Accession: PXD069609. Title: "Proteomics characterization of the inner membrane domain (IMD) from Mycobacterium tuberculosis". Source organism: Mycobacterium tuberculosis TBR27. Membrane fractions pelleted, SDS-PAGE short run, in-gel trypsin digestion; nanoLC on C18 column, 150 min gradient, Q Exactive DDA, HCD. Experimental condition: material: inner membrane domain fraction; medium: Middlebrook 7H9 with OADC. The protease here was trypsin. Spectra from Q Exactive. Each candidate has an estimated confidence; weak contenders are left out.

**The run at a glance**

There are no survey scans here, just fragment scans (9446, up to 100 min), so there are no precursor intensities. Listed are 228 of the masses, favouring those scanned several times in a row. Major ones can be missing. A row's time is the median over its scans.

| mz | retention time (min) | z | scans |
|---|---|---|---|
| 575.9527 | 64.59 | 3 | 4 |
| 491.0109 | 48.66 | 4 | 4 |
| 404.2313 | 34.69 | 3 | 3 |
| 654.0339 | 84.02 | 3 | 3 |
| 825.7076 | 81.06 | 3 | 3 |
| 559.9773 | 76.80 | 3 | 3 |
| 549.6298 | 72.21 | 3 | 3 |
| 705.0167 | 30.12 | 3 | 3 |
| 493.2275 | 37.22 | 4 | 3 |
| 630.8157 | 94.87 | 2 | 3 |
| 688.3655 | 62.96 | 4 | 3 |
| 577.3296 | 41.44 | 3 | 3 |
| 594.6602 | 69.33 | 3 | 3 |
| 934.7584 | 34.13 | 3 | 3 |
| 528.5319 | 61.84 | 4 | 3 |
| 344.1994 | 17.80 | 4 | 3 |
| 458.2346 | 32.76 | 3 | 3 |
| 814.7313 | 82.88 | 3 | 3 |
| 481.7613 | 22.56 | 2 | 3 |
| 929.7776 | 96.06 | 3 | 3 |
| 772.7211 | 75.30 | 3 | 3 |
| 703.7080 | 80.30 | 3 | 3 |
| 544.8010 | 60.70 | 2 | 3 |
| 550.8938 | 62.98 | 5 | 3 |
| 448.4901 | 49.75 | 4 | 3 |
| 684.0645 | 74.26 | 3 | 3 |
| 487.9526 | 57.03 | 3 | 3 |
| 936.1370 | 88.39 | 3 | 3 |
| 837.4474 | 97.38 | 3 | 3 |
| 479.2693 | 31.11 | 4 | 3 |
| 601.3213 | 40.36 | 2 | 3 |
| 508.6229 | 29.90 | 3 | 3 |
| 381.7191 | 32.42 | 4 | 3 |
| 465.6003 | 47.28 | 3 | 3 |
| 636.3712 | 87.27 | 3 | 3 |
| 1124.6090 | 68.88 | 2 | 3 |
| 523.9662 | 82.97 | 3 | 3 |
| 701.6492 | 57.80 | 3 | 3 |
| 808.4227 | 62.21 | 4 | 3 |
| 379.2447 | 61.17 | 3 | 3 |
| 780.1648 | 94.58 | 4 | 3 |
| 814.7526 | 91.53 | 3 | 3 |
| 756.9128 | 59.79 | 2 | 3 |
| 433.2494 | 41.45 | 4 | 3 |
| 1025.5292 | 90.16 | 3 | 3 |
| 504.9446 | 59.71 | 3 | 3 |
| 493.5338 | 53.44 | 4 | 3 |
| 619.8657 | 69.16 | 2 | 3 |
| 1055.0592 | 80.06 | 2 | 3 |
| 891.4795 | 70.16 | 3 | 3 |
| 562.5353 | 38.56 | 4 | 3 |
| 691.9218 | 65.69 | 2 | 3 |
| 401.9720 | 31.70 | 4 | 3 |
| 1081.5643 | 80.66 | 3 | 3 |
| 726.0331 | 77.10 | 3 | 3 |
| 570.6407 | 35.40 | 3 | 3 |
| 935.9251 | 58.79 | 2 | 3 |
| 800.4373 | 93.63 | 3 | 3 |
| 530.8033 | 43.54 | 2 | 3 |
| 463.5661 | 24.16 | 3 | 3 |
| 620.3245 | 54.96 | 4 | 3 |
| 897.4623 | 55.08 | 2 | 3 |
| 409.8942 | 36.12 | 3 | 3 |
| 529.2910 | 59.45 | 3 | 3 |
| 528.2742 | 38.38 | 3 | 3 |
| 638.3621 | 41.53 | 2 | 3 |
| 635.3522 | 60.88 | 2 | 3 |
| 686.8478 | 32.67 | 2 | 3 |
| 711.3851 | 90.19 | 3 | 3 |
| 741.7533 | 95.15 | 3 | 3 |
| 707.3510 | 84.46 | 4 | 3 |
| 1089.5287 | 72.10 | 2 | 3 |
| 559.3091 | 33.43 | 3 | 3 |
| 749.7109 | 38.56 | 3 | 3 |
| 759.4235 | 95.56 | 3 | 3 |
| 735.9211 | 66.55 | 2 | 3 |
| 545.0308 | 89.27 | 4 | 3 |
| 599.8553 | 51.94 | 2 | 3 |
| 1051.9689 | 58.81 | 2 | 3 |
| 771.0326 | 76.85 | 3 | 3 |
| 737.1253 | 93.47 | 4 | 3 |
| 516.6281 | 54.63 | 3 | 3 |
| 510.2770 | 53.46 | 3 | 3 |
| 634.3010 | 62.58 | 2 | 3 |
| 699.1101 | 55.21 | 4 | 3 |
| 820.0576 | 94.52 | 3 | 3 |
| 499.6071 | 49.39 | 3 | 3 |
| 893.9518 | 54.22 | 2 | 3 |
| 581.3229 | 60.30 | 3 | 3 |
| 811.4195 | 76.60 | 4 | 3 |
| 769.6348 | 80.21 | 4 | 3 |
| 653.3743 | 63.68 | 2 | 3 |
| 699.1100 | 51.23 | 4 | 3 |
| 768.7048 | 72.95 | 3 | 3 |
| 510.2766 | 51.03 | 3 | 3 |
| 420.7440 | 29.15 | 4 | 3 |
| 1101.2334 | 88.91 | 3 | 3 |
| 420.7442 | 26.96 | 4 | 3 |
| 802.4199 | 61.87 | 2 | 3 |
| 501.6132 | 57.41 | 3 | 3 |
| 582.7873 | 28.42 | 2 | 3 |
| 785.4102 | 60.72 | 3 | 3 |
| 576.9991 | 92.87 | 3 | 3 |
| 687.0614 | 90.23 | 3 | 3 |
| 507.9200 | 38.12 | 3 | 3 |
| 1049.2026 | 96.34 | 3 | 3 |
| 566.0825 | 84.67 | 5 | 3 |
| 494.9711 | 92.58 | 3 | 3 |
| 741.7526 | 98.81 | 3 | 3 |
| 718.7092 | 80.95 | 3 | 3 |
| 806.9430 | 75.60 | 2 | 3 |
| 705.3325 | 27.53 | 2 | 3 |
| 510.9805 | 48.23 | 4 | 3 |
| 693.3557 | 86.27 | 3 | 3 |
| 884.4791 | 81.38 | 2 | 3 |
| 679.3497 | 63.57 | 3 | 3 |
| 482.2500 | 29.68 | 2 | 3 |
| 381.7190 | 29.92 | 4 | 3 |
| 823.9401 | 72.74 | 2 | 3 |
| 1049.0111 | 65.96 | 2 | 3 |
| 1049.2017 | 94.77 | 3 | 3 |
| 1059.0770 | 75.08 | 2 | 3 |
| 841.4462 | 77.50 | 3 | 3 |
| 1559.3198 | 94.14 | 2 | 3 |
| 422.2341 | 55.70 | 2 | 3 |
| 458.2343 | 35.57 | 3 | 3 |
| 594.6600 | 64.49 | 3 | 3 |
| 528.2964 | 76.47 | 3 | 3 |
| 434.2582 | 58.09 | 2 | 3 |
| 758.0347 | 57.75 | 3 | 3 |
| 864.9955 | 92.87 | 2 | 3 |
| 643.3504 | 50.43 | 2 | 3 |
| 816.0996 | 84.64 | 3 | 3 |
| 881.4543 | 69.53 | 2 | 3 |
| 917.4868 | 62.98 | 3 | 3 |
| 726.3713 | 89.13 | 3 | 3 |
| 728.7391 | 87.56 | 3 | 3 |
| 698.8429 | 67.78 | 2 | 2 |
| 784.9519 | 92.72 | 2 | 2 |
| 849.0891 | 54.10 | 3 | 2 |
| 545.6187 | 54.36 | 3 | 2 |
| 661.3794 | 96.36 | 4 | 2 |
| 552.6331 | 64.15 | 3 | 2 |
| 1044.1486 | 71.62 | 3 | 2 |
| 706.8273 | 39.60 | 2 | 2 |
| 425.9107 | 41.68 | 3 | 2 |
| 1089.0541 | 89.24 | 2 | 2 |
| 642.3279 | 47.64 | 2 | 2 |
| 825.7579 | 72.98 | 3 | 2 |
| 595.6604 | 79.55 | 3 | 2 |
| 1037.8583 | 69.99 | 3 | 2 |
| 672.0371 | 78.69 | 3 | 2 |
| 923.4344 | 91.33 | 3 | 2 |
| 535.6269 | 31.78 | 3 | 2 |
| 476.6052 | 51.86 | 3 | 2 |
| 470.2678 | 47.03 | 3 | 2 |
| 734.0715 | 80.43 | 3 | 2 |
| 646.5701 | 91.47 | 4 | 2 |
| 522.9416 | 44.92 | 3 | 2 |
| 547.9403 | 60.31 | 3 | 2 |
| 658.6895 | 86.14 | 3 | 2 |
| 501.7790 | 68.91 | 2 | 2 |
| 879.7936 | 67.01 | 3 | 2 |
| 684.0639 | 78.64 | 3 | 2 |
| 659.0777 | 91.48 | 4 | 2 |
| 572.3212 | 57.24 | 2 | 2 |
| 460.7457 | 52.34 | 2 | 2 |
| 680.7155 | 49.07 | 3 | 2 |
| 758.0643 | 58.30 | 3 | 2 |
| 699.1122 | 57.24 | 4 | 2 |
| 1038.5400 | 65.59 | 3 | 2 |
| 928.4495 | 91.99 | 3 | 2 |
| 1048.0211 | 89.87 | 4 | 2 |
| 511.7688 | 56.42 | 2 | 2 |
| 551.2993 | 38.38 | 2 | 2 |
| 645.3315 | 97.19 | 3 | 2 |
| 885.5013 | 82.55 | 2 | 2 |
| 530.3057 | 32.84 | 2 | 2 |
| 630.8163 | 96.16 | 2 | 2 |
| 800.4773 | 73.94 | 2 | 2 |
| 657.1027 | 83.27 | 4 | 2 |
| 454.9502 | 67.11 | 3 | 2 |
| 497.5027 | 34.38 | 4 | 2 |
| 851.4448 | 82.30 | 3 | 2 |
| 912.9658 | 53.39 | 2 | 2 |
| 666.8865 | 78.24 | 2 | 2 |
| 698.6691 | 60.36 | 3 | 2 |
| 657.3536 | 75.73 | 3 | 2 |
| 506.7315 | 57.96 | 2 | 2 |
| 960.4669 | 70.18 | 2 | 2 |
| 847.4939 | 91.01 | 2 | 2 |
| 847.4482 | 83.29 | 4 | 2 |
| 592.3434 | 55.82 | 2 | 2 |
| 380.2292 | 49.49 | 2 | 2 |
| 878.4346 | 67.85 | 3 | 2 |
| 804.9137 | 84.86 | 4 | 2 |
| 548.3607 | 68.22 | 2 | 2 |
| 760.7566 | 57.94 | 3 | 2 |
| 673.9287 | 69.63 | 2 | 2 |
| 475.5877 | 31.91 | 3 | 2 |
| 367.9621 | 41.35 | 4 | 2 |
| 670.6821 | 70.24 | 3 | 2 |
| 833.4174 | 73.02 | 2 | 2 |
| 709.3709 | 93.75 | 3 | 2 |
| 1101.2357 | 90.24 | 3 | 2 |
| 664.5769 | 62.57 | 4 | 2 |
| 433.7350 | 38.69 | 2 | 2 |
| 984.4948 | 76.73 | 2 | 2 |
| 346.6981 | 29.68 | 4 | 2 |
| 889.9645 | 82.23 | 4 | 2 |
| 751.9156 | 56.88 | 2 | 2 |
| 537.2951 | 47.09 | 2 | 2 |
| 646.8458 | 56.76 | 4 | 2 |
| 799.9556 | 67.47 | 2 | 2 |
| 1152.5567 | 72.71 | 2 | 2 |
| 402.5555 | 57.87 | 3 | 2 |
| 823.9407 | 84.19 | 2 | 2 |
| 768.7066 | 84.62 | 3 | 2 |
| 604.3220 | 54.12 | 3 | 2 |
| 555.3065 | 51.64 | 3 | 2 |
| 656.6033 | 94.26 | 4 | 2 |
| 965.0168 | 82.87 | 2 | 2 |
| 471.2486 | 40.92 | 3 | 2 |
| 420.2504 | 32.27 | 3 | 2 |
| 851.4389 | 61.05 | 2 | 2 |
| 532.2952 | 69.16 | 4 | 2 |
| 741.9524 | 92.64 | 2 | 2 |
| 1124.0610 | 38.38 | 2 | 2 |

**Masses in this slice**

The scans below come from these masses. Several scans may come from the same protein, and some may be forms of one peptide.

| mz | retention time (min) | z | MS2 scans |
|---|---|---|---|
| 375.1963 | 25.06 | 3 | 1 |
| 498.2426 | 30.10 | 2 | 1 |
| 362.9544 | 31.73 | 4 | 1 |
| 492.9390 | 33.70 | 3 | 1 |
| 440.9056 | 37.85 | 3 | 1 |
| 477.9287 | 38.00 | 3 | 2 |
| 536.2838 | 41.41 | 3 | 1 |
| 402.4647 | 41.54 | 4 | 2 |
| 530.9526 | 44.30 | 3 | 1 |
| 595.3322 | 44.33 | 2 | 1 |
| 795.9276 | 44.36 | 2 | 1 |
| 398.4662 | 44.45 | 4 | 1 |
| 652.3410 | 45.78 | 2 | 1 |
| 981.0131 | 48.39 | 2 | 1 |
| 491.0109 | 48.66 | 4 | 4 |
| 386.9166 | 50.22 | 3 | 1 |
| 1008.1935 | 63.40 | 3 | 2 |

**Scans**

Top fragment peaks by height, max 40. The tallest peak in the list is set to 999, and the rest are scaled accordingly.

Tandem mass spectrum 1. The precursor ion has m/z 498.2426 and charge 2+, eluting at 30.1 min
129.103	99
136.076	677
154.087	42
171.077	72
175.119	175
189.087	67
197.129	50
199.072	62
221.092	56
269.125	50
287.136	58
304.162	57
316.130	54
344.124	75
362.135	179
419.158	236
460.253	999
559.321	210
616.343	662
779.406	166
Peak assignments:
mz,ion
175.119,y1 +R
304.162,y2 +E
460.253,y4 +GV
559.321,y5 +V
616.343,y6 +G
779.406,y7 +Y
287.136,y2-NH3
199.072,b2-H2O
362.135,b3-H2O
419.158,b4-H2O
189.087,a2
221.092,internal-YG
136.076,Imm-Y
Sequence: ESYGVGVER (confident)
Source protein: Large ribosomal subunit protein bL19 (rplS, P9WHC9)

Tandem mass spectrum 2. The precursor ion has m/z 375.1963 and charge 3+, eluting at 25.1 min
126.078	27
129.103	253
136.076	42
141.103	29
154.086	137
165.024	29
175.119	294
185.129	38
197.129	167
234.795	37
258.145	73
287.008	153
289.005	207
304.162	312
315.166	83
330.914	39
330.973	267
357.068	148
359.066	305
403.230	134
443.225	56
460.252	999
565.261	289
Against scan 1, this peptide measures about 128.10 Da heavier. Recurring here: that scan's y1, y2 and y4.
Peak assignments:
mz,ion
175.119,y1 +R
304.162,y2 +E
403.230,y3 +V
460.252,y4 +G
258.145,b2 +KE
565.261,b5 +SYG
443.225,y4-NH3
136.076,Imm-Y
Sequence: KESYGVGVER (confident)
Source protein: Large ribosomal subunit protein bL19 (rplS, P9WHC9)

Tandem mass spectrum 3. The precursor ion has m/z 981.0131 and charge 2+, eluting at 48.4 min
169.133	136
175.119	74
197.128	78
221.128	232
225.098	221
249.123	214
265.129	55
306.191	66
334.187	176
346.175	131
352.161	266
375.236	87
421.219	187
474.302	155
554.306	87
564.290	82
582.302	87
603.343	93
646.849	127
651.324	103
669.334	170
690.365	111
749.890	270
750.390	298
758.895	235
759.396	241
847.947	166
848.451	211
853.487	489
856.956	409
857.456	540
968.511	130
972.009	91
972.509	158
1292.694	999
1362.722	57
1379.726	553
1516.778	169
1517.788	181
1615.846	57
Peak assignments:
mz,ion
175.119,y1 +R
375.236,y3 +VT
474.302,y4 +V
603.343,y5 +E
853.487,y7 +HI
968.511,y8 +D
1292.694,y11 +PNI
646.849,y11^2
1379.726,y12 +S
690.365,y12^2
1516.778,y13 +H
758.895,y13^2
1615.846,y14 +V
856.956,y15^2 +P
249.123,b2 +TF
346.175,b3 +P
582.302,b5 +VH
669.334,b6 +S
749.890,y13-H2O^2
847.947,y15-H2O^2
564.290,b5-H2O
651.324,b6-H2O
221.128,a2
554.306,a5
972.009,prec-H2O^2
972.509,prec-NH3^2
169.133,internal-PV-CO
197.128,internal-PV
225.098,internal-HS
334.187,internal-PVH
421.219,internal-PVHS
750.390,y13-H2O^2 M+1
759.396,y13^2 M+1
848.451,y15-H2O^2 M+1
857.456,y15^2 M+1
1517.788,y13 M+1
Sequence: TFPVHSPNIDHIEVVTR (confident)
Source protein: Large ribosomal subunit protein bL19 (rplS, P9WHC9)

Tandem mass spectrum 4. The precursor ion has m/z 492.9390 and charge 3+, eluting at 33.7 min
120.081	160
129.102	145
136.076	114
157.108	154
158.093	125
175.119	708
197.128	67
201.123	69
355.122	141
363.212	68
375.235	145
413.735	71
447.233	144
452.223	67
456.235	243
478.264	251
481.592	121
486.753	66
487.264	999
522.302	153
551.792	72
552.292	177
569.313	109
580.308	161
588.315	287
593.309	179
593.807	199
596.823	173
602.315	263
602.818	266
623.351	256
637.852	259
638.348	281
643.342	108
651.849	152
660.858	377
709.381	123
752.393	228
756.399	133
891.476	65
Peak assignments:
mz,ion
175.119,y1 +R
375.235,y3 +TV
522.302,y4 +F
623.351,y5 +T
752.393,y6 +E
596.823,y11^2
660.858,y12^2 +Q
456.235,b5
569.313,b6 +I
363.212,b7^2 +R
551.792,b10^2 +ETF
602.315,b11^2 +T
651.849,b12^2 +V
157.108,y1-H2O
158.093,y1-NH3
891.476,y7-NH3
588.315,y11-NH3^2
552.292,b6-NH3
593.309,b11-H2O^2
593.807,b11-NH3^2
643.342,b12-NH3^2
487.264,prec-NH3^3
201.123,internal-TV
120.081,Imm-F
602.818,b11^2 M+1
Sequence: RQGGGIRETFTVR (confident)
Source protein: Large ribosomal subunit protein bL19 (rplS, P9WHC9)

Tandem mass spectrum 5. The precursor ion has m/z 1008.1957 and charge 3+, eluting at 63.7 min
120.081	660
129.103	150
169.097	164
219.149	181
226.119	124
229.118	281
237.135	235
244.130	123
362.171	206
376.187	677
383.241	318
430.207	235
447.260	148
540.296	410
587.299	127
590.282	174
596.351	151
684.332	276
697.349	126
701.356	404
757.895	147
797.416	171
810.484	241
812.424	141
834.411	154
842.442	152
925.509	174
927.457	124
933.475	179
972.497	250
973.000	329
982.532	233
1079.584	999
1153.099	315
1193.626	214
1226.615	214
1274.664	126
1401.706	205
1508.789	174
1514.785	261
Peak assignments:
mz,ion
383.241,y3 +HVK
596.351,y5 +NV
810.484,y7 +TI
925.509,y8 +D
982.532,y9 +G
1079.584,y10 +P
540.296,y10^2
1193.626,y11 +N
1508.789,y14 +PAF
1153.099,y21^2
1274.664,y23^2 +DK
229.118,b2 +LD
376.187,b3 +F
590.282,b5 +VD
1401.706,b12
701.356,b12^2
1514.785,b13 +I
757.895,b13^2
972.497,b17^2
129.103,y1-H2O
797.416,b7-H2O
169.097,internal-PA
237.135,internal-VH
244.130,internal-DK
362.171,internal-DFV
430.207,internal-PAFN
684.332,internal-PSLRDD
120.081,Imm-F
973.000,b17^2 M+1
Sequence: LDFVDKPSLRDDIPAFNPGDTINVHVK (confident)
Source protein: Large ribosomal subunit protein bL19 (rplS, P9WHC9)

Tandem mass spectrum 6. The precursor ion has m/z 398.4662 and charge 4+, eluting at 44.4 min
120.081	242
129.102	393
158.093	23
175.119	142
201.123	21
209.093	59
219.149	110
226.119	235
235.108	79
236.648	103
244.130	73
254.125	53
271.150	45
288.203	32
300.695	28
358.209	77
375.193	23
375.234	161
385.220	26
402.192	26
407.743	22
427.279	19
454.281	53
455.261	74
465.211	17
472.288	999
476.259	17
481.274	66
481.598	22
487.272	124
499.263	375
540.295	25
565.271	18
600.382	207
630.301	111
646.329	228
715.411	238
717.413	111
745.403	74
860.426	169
Peak assignments:
mz,ion
175.119,y1 +R
288.203,y2 +L
375.234,y3 +S
472.288,y4 +P
236.648,y4^2
600.382,y5 +K
300.695,y5^2
715.411,y6 +D
358.209,y6^2
407.743,y7^2 +V
481.274,y8^2 +F
487.272,y12^3
402.192,b3 +MNR
630.301,b5 +LD
158.093,y1-NH3
454.281,y4-H2O
455.261,y4-NH3
201.123,internal-SL
244.130,internal-DK
271.150,internal-NR
385.220,internal-RLD
499.263,internal-NRLD
120.081,Imm-F
Sequence: MNRLDFVDKPSLR (confident)
Source protein: Large ribosomal subunit protein bL19 (rplS, P9WHC9)

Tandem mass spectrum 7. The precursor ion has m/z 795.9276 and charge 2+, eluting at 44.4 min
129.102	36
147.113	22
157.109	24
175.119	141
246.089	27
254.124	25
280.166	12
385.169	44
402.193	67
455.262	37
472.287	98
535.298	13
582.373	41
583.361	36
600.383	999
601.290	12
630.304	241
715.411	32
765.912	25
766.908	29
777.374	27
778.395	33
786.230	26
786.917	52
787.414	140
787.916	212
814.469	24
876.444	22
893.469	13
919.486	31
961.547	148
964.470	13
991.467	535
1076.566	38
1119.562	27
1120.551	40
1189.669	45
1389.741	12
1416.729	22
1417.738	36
Same neutral mass as scan 6, in a different charge state and at about the same time. Shared peaks include scan 6's b3, b5, y1, y4, y5 and y6.
Peak assignments:
mz,ion
175.119,y1 +R
472.287,y4 +PSL
600.383,y5 +K
715.411,y6 +D
814.469,y7 +V
961.547,y8 +F
1076.566,y9 +D
1189.669,y10 +L
246.089,b2 +MN
402.193,b3 +R
630.304,b5 +LD
777.374,b6 +F
876.444,b7 +V
991.467,b8 +D
1119.562,b9 +K
1416.729,b12 +PSL
157.109,y1-H2O
455.262,y4-NH3
582.373,y5-H2O
583.361,y5-NH3
385.169,b3-NH3
786.917,prec-H2O^2
787.414,prec-NH3^2
787.916,prec-NH3^2 M+1
1417.738,b12 M+1
Sequence: MNRLDFVDKPSLR (confident)
Source protein: Large ribosomal subunit protein bL19 (rplS, P9WHC9)

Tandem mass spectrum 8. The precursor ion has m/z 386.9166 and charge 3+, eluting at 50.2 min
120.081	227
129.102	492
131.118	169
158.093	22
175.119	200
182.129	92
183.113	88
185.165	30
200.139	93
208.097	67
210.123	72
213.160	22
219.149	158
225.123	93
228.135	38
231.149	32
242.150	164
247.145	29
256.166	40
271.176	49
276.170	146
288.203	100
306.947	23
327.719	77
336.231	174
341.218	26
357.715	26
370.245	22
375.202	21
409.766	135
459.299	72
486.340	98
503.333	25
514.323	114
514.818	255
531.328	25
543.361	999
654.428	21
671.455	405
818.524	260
Peak assignments:
mz,ion
175.119,y1 +R
288.203,y2 +I
486.340,y4 +VV
543.361,y5 +G
671.455,y6 +K
336.231,y6^2
818.524,y7 +F
409.766,y7^2
459.299,y8^2 +V
242.150,b2 +LQ
341.218,b3 +V
158.093,y1-NH3
271.176,y2-NH3
370.245,y3-NH3
654.428,y6-NH3
327.719,y6-NH3^2
514.818,y9-NH3^2
225.123,b2-NH3
185.165,internal-VI-CO
200.139,internal-QV-CO
213.160,internal-VI
219.149,internal-VF-CO
228.135,internal-QV
247.145,internal-VF
256.166,internal-GVV
276.170,internal-FK
375.202,internal-QVF
120.081,Imm-F
Sequence: LQVFKGVVIR (confident)
Source protein: Large ribosomal subunit protein bL19 (rplS, P9WHC9)

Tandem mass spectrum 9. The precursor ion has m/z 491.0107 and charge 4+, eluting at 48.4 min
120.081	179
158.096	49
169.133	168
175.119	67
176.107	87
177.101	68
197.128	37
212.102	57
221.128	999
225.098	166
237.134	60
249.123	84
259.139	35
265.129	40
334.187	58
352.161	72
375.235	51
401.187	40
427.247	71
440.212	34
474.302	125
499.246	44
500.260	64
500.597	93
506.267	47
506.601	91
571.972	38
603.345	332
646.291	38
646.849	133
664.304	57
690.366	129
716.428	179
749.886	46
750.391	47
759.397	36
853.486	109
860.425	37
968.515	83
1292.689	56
Same neutral mass as scan 3, in a different charge state and at about the same time. Shared peaks include that scan's y3, y4, y5, y7, y8, y11, y11^2 and y12^2.
Peak assignments:
mz,ion
175.119,y1 +R
375.235,y3 +VT
474.302,y4 +V
603.345,y5 +E
716.428,y6 +I
853.486,y7 +H
427.247,y7^2
968.515,y8 +D
1292.689,y11 +PNI
646.849,y11^2
690.366,y12^2 +S
506.267,y13^3 +H
249.123,b2 +TF
259.139,y2-NH3
749.886,y13-H2O^2
221.128,a2
169.133,internal-PV-CO
197.128,internal-PV
212.102,internal-PN
225.098,internal-HS
237.134,internal-VH
334.187,internal-PVH
440.212,internal-PNID
120.081,Imm-F
750.391,y13-H2O^2 M+1
Sequence: TFPVHSPNIDHIEVVTR (confident)
Source protein: Large ribosomal subunit protein bL19 (rplS, P9WHC9)

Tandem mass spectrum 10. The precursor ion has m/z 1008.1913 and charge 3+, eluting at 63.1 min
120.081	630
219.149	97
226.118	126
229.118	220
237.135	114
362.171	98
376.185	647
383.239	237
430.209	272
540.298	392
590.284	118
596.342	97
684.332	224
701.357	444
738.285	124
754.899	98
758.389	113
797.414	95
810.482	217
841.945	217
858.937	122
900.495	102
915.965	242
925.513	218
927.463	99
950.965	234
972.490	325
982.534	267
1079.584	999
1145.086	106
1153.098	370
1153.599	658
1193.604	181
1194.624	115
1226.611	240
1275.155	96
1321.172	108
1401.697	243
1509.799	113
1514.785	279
Same precursor as scan 5. Recurring here: that scan's y5, y7, y8, y9, y10, y10^2, y11 and y21^2.
Peak assignments:
mz,ion
383.239,y3 +HVK
596.342,y5 +NV
810.482,y7 +TI
925.513,y8 +D
982.534,y9 +G
1079.584,y10 +P
540.298,y10^2
1193.604,y11 +N
754.899,y14^2 +PAF
1153.098,y21^2
229.118,b2 +LD
376.185,b3 +F
590.284,b5 +VD
1401.697,b12
701.357,b12^2
1514.785,b13 +I
841.945,b15^2 +PA
972.490,b17^2 +FN
797.414,b7-H2O
237.135,internal-VH
362.171,internal-DFV
430.209,internal-PAFN
684.332,internal-PSLRDD
120.081,Imm-F
1153.599,y21^2 M+1
1194.624,y11 M+1
Sequence: LDFVDKPSLRDDIPAFNPGDTINVHVK (confident)
Source protein: Large ribosomal subunit protein bL19 (rplS, P9WHC9)

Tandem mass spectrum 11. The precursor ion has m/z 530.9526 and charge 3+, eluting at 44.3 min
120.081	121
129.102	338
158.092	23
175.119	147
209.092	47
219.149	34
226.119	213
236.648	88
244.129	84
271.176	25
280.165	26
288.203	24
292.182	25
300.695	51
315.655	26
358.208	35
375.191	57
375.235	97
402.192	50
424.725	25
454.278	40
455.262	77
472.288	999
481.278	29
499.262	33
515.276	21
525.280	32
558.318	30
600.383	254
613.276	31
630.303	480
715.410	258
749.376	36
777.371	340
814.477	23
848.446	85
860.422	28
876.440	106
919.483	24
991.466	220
The same neutral mass as scan 6, at another charge and at about the same time. Shared peaks include scan 6's y3, y4, y4^2, y5, y5^2, y6, y6^2 and y8^2.
Peak assignments:
mz,ion
175.119,y1 +R
288.203,y2 +L
375.235,y3 +S
472.288,y4 +P
236.648,y4^2
600.383,y5 +K
300.695,y5^2
715.410,y6 +D
358.208,y6^2
814.477,y7 +V
481.278,y8^2 +F
402.192,b3 +MNR
515.276,b4 +L
630.303,b5 +D
315.655,b5^2
777.371,b6 +F
876.440,b7 +V
991.466,b8 +D
158.092,y1-NH3
271.176,y2-NH3
454.278,y4-H2O
455.262,y4-NH3
292.182,y5-NH3^2
613.276,b5-NH3
749.376,a6
848.446,a7
525.280,prec-NH3^3
244.129,internal-DK
499.262,internal-NRLD
120.081,Imm-F
Sequence: MNRLDFVDKPSLR (confident)
Source protein: Large ribosomal subunit protein bL19 (rplS, P9WHC9)

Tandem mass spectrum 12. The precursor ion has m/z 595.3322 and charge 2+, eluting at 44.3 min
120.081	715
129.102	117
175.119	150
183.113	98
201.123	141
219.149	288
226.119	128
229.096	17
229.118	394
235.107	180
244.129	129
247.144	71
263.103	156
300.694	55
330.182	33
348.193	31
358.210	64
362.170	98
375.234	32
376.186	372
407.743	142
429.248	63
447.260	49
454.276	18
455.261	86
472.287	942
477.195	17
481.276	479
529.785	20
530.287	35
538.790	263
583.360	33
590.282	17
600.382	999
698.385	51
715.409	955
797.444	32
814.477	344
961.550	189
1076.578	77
Relative to scan 6, this peptide measures about 401.19 Da lighter. Recurring here: scan 6's y3, y4, y5, y5^2, y6, y6^2, y7^2 and y8^2. Shifted by that mass: scan 6's b5 to 229.118 (b2 here).
Peak assignments:
mz,ion
175.119,y1 +R
375.234,y3 +SL
472.287,y4 +P
600.382,y5 +K
300.694,y5^2
715.409,y6 +D
358.210,y6^2
814.477,y7 +V
407.743,y7^2
961.550,y8 +F
481.276,y8^2
1076.578,y9 +D
538.790,y9^2
229.118,b2 +LD
376.186,b3 +F
590.282,b5 +VD
454.276,y4-H2O
455.261,y4-NH3
583.360,y5-NH3
698.385,y6-NH3
529.785,y9-H2O^2
201.123,a2
348.193,a3
219.149,internal-FV-CO
235.107,internal-DF-CO
244.129,internal-DK
247.144,internal-FV
263.103,internal-DF
362.170,internal-DFV
477.195,internal-DFVD
120.081,Imm-F
Sequence: LDFVDKPSLR (confident)
Source protein: Large ribosomal subunit protein bL19 (rplS, P9WHC9)

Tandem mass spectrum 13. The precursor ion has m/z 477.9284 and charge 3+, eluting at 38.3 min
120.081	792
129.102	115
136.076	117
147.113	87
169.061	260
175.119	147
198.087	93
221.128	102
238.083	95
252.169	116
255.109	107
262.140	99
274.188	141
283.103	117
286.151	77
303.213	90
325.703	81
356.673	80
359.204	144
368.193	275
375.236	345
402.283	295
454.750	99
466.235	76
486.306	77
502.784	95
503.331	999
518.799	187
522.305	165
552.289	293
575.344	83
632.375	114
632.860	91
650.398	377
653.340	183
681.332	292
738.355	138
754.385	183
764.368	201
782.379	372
Peak assignments:
mz,ion
147.113,y1 +K
303.213,y2 +R
402.283,y3 +V
503.331,y4 +T
252.169,y4^2
650.398,y5 +F
325.703,y5^2
518.799,y8^2 +RET
575.344,y9^2 +I
169.061,b2 +[-17.0265]-QG
283.103,b4 +GG
552.289,b6 +IR
681.332,b7 +E
782.379,b8 +T
129.102,y1-H2O
486.306,y4-NH3
764.368,b8-H2O
198.087,a3
255.109,a4
653.340,a7
754.385,a8
286.151,internal-RE
120.081,Imm-F
Sequence: [-17.0265]-QGGGIRETFTVRK (confident)
Source protein: Large ribosomal subunit protein bL19 (rplS, P9WHC9)

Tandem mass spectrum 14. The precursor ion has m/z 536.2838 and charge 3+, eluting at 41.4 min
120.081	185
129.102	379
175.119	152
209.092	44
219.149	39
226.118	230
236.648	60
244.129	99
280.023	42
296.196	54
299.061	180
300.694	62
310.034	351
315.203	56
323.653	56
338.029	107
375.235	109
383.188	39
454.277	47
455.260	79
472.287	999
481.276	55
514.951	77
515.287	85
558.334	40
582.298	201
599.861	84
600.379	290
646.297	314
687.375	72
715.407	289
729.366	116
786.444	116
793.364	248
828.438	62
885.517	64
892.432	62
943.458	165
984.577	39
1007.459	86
Relative to scan 7, this peptide measures about 15.99 Da heavier. The peaks in common include that scan's y1, y4, y5 and y6. Shifted by that mass: that scan's b5 to 646.297, b6 to 793.364, b7 to 892.432, b8 to 1007.459.
Peak assignments:
mz,ion
175.119,y1 +R
375.235,y3 +SL
472.287,y4 +P
236.648,y4^2
600.379,y5 +K
300.694,y5^2
715.407,y6 +D
481.276,y8^2 +FV
646.297,b5
323.653,b5^2
793.364,b6 +F
892.432,b7 +V
1007.459,b8 +D
454.277,y4-H2O
455.260,y4-NH3
582.298,b5-CH4SO
729.366,b6-CH4SO
828.438,b7-CH4SO
943.458,b8-CH4SO
514.951,prec-CH4SO^3
244.129,internal-DK
120.081,Imm-F
515.287,prec-CH4SO^3 M+1
Sequence: M[+15.9949]NRLDFVDKPSLR (confident)
Source protein: Large ribosomal subunit protein bL19 (rplS, P9WHC9)

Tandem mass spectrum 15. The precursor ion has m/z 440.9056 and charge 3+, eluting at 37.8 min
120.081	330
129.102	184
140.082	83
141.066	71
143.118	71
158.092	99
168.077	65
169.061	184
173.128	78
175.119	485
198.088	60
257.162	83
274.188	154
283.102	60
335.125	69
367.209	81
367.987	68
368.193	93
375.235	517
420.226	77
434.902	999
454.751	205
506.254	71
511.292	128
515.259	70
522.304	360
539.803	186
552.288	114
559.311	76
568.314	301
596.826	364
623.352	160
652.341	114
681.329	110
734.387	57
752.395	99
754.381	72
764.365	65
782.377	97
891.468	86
Compared with scan 4, this peptide measures about 156.10 Da lighter. The peaks in common include that scan's y1, y3, y4, y5, y6 and y11^2.
Peak assignments:
mz,ion
175.119,y1 +R
274.188,y2 +V
375.235,y3 +T
522.304,y4 +F
623.352,y5 +T
752.395,y6 +E
454.751,y7^2 +R
511.292,y8^2 +I
539.803,y9^2 +G
568.314,y10^2 +G
596.826,y11^2 +G
257.162,y2-NH3
734.387,y6-H2O
891.468,y7-NH3
559.311,y10-H2O^2
168.077,b2-H2O
169.061,b2-NH3
283.102,b4-NH3
552.288,b6-NH3
681.329,b7-NH3
782.377,b8-NH3
515.259,b10-H2O^2
158.092,a2
434.902,prec-H2O^3
120.081,Imm-F
Sequence: QGGGIRETFTVR (confident)
Source protein: Large ribosomal subunit protein bL19 (rplS, P9WHC9)

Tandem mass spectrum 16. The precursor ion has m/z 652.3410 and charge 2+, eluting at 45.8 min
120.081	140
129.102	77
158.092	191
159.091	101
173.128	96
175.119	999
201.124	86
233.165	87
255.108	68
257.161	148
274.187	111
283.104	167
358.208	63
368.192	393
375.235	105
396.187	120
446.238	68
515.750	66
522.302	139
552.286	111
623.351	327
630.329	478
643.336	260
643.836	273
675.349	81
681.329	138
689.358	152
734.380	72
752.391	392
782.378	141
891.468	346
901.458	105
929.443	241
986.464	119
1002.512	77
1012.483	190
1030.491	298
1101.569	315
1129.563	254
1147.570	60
Against scan 15, the neutral mass is about 17.03 Da lighter. Shared peaks include that scan's y1, y2, y3, y4, y5 and y6.
Peak assignments:
mz,ion
175.119,y1 +R
274.187,y2 +V
375.235,y3 +T
522.302,y4 +F
623.351,y5 +T
752.391,y6 +E
283.104,b4
396.187,b5 +I
552.286,b6 +R
681.329,b7 +E
782.378,b8 +T
929.443,b9 +F
1030.491,b10 +T
515.750,b10^2
1129.563,b11 +V
158.092,y1-NH3
257.161,y2-NH3
358.208,y3-NH3
734.380,y6-H2O
891.468,y7-NH3
446.238,y7-NH3^2
1012.483,b10-H2O
255.108,a4
368.192,a5
901.458,a9
1002.512,a10
1101.569,a11
643.336,prec-H2O^2
173.128,internal-TV-CO
201.124,internal-TV
120.081,Imm-F
643.836,prec-H2O^2 M+1
Sequence: [-17.0265]-QGGGIRETFTVR (confident)
Source protein: Large ribosomal subunit protein bL19 (rplS, P9WHC9)

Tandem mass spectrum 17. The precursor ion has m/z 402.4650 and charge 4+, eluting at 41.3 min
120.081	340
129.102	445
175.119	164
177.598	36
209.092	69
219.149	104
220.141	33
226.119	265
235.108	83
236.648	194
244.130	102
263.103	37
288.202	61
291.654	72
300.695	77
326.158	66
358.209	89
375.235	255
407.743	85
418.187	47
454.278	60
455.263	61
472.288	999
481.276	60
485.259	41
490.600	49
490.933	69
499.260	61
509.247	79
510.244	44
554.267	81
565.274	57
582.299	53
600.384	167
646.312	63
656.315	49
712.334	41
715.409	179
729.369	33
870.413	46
The same neutral mass as scan 14, in a different charge state and at about the same time. The peaks in common include that scan's y1, y3, y4, y4^2, y5, y5^2, y6 and y8^2.
Peak assignments:
mz,ion
175.119,y1 +R
288.202,y2 +L
375.235,y3 +S
472.288,y4 +P
236.648,y4^2
600.384,y5 +K
300.695,y5^2
715.409,y6 +D
358.209,y6^2
407.743,y7^2 +V
481.276,y8^2 +F
418.187,b3 +M[+15.9949]NR
454.278,y4-H2O
455.263,y4-NH3
582.299,b5-CH4SO
729.369,b6-CH4SO
235.108,internal-DF-CO
244.130,internal-DK
263.103,internal-DF
499.260,internal-NRLD
120.081,Imm-F
Sequence: M[+15.9949]NRLDFVDKPSLR (confident)
Source protein: Large ribosomal subunit protein bL19 (rplS, P9WHC9)

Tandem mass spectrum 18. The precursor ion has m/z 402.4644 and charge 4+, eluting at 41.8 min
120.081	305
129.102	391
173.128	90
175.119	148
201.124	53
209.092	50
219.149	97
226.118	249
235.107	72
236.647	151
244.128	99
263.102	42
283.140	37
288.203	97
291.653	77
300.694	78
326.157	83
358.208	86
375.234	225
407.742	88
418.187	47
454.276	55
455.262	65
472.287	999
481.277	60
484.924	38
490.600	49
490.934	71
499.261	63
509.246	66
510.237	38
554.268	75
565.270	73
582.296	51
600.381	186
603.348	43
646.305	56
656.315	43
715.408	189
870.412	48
The same neutral mass as scan 14, in a different charge state and at about the same time. The peaks in common include that scan's y1, y3, y4, y4^2, y5, y5^2, y6 and y8^2.
Peak assignments:
mz,ion
175.119,y1 +R
288.203,y2 +L
375.234,y3 +S
472.287,y4 +P
236.647,y4^2
600.381,y5 +K
300.694,y5^2
715.408,y6 +D
358.208,y6^2
407.742,y7^2 +V
481.277,y8^2 +F
418.187,b3 +M[+15.9949]NR
454.276,y4-H2O
455.262,y4-NH3
582.296,b5-CH4SO
173.128,internal-SL-CO
201.124,internal-SL
235.107,internal-DF-CO
244.128,internal-DK
263.102,internal-DF
499.261,internal-NRLD
120.081,Imm-F
Sequence: M[+15.9949]NRLDFVDKPSLR (confident)
Source protein: Large ribosomal subunit protein bL19 (rplS, P9WHC9)

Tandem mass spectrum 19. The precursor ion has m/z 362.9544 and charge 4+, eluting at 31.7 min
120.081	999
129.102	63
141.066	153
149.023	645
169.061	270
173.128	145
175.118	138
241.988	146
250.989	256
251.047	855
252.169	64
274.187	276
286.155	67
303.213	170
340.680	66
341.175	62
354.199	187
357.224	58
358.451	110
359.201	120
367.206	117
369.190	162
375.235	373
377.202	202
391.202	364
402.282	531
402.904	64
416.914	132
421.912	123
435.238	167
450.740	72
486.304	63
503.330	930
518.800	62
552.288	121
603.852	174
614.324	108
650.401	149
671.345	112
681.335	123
Relative to scan 13, the neutral mass is about 17.03 Da heavier. Recurring here: scan 13's y2, y3, y4, y4^2, y5 and y8^2.
Peak assignments:
mz,ion
303.213,y2 +RK
402.282,y3 +V
503.330,y4 +T
252.169,y4^2
650.401,y5 +F
518.800,y8^2 +RET
603.852,y10^2 +GI
402.904,y10^3
421.912,y11^3 +G
129.102,y1-H2O
486.304,y4-NH3
169.061,b2-NH3
552.288,b6-NH3
681.335,b7-NH3
340.680,b7-H2O^2
341.175,b7-NH3^2
391.202,b8-H2O^2
358.451,prec-H2O^4
286.155,internal-RE
357.224,internal-TVR
120.081,Imm-F
Sequence: QGGGIRETFTVRK (confident)
Source protein: Large ribosomal subunit protein bL19 (rplS, P9WHC9)

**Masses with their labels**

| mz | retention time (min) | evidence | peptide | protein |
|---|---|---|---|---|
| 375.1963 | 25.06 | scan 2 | KESYGVGVER | rplS |
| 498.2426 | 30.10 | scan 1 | ESYGVGVER | rplS |
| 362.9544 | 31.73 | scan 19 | QGGGIRETFTVRK | rplS |
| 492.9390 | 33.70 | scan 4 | RQGGGIRETFTVR | rplS |
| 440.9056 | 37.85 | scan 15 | QGGGIRETFTVR | rplS |
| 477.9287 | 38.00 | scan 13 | [-17.0265]-QGGGIRETFTVRK | rplS |
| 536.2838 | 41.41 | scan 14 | M[+15.9949]NRLDFVDKPSLR | rplS |
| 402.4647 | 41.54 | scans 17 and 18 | M[+15.9949]NRLDFVDKPSLR | rplS |
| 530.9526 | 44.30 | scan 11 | MNRLDFVDKPSLR | rplS |
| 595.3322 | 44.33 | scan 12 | LDFVDKPSLR | rplS |
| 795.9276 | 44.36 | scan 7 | MNRLDFVDKPSLR | rplS |
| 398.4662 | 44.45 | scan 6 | MNRLDFVDKPSLR | rplS |
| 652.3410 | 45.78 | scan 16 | [-17.0265]-QGGGIRETFTVR | rplS |
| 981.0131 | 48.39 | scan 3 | TFPVHSPNIDHIEVVTR | rplS |
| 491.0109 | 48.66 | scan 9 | TFPVHSPNIDHIEVVTR | rplS |
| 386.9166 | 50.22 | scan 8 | LQVFKGVVIR | rplS |
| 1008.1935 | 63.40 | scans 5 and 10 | LDFVDKPSLRDDIPAFNPGDTINVHVK | rplS |

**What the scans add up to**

- Scans 1, 2, 3, 4, 5, 6, 7, 8, 9, 10, 11, 12, 13, 14, 15, 16, 17, 18 and 19: 10 peptides of Large ribosomal subunit protein bL19 (rplS, P9WHC9). These scans cover residues 1-30 and 39-88 of its 113 residues.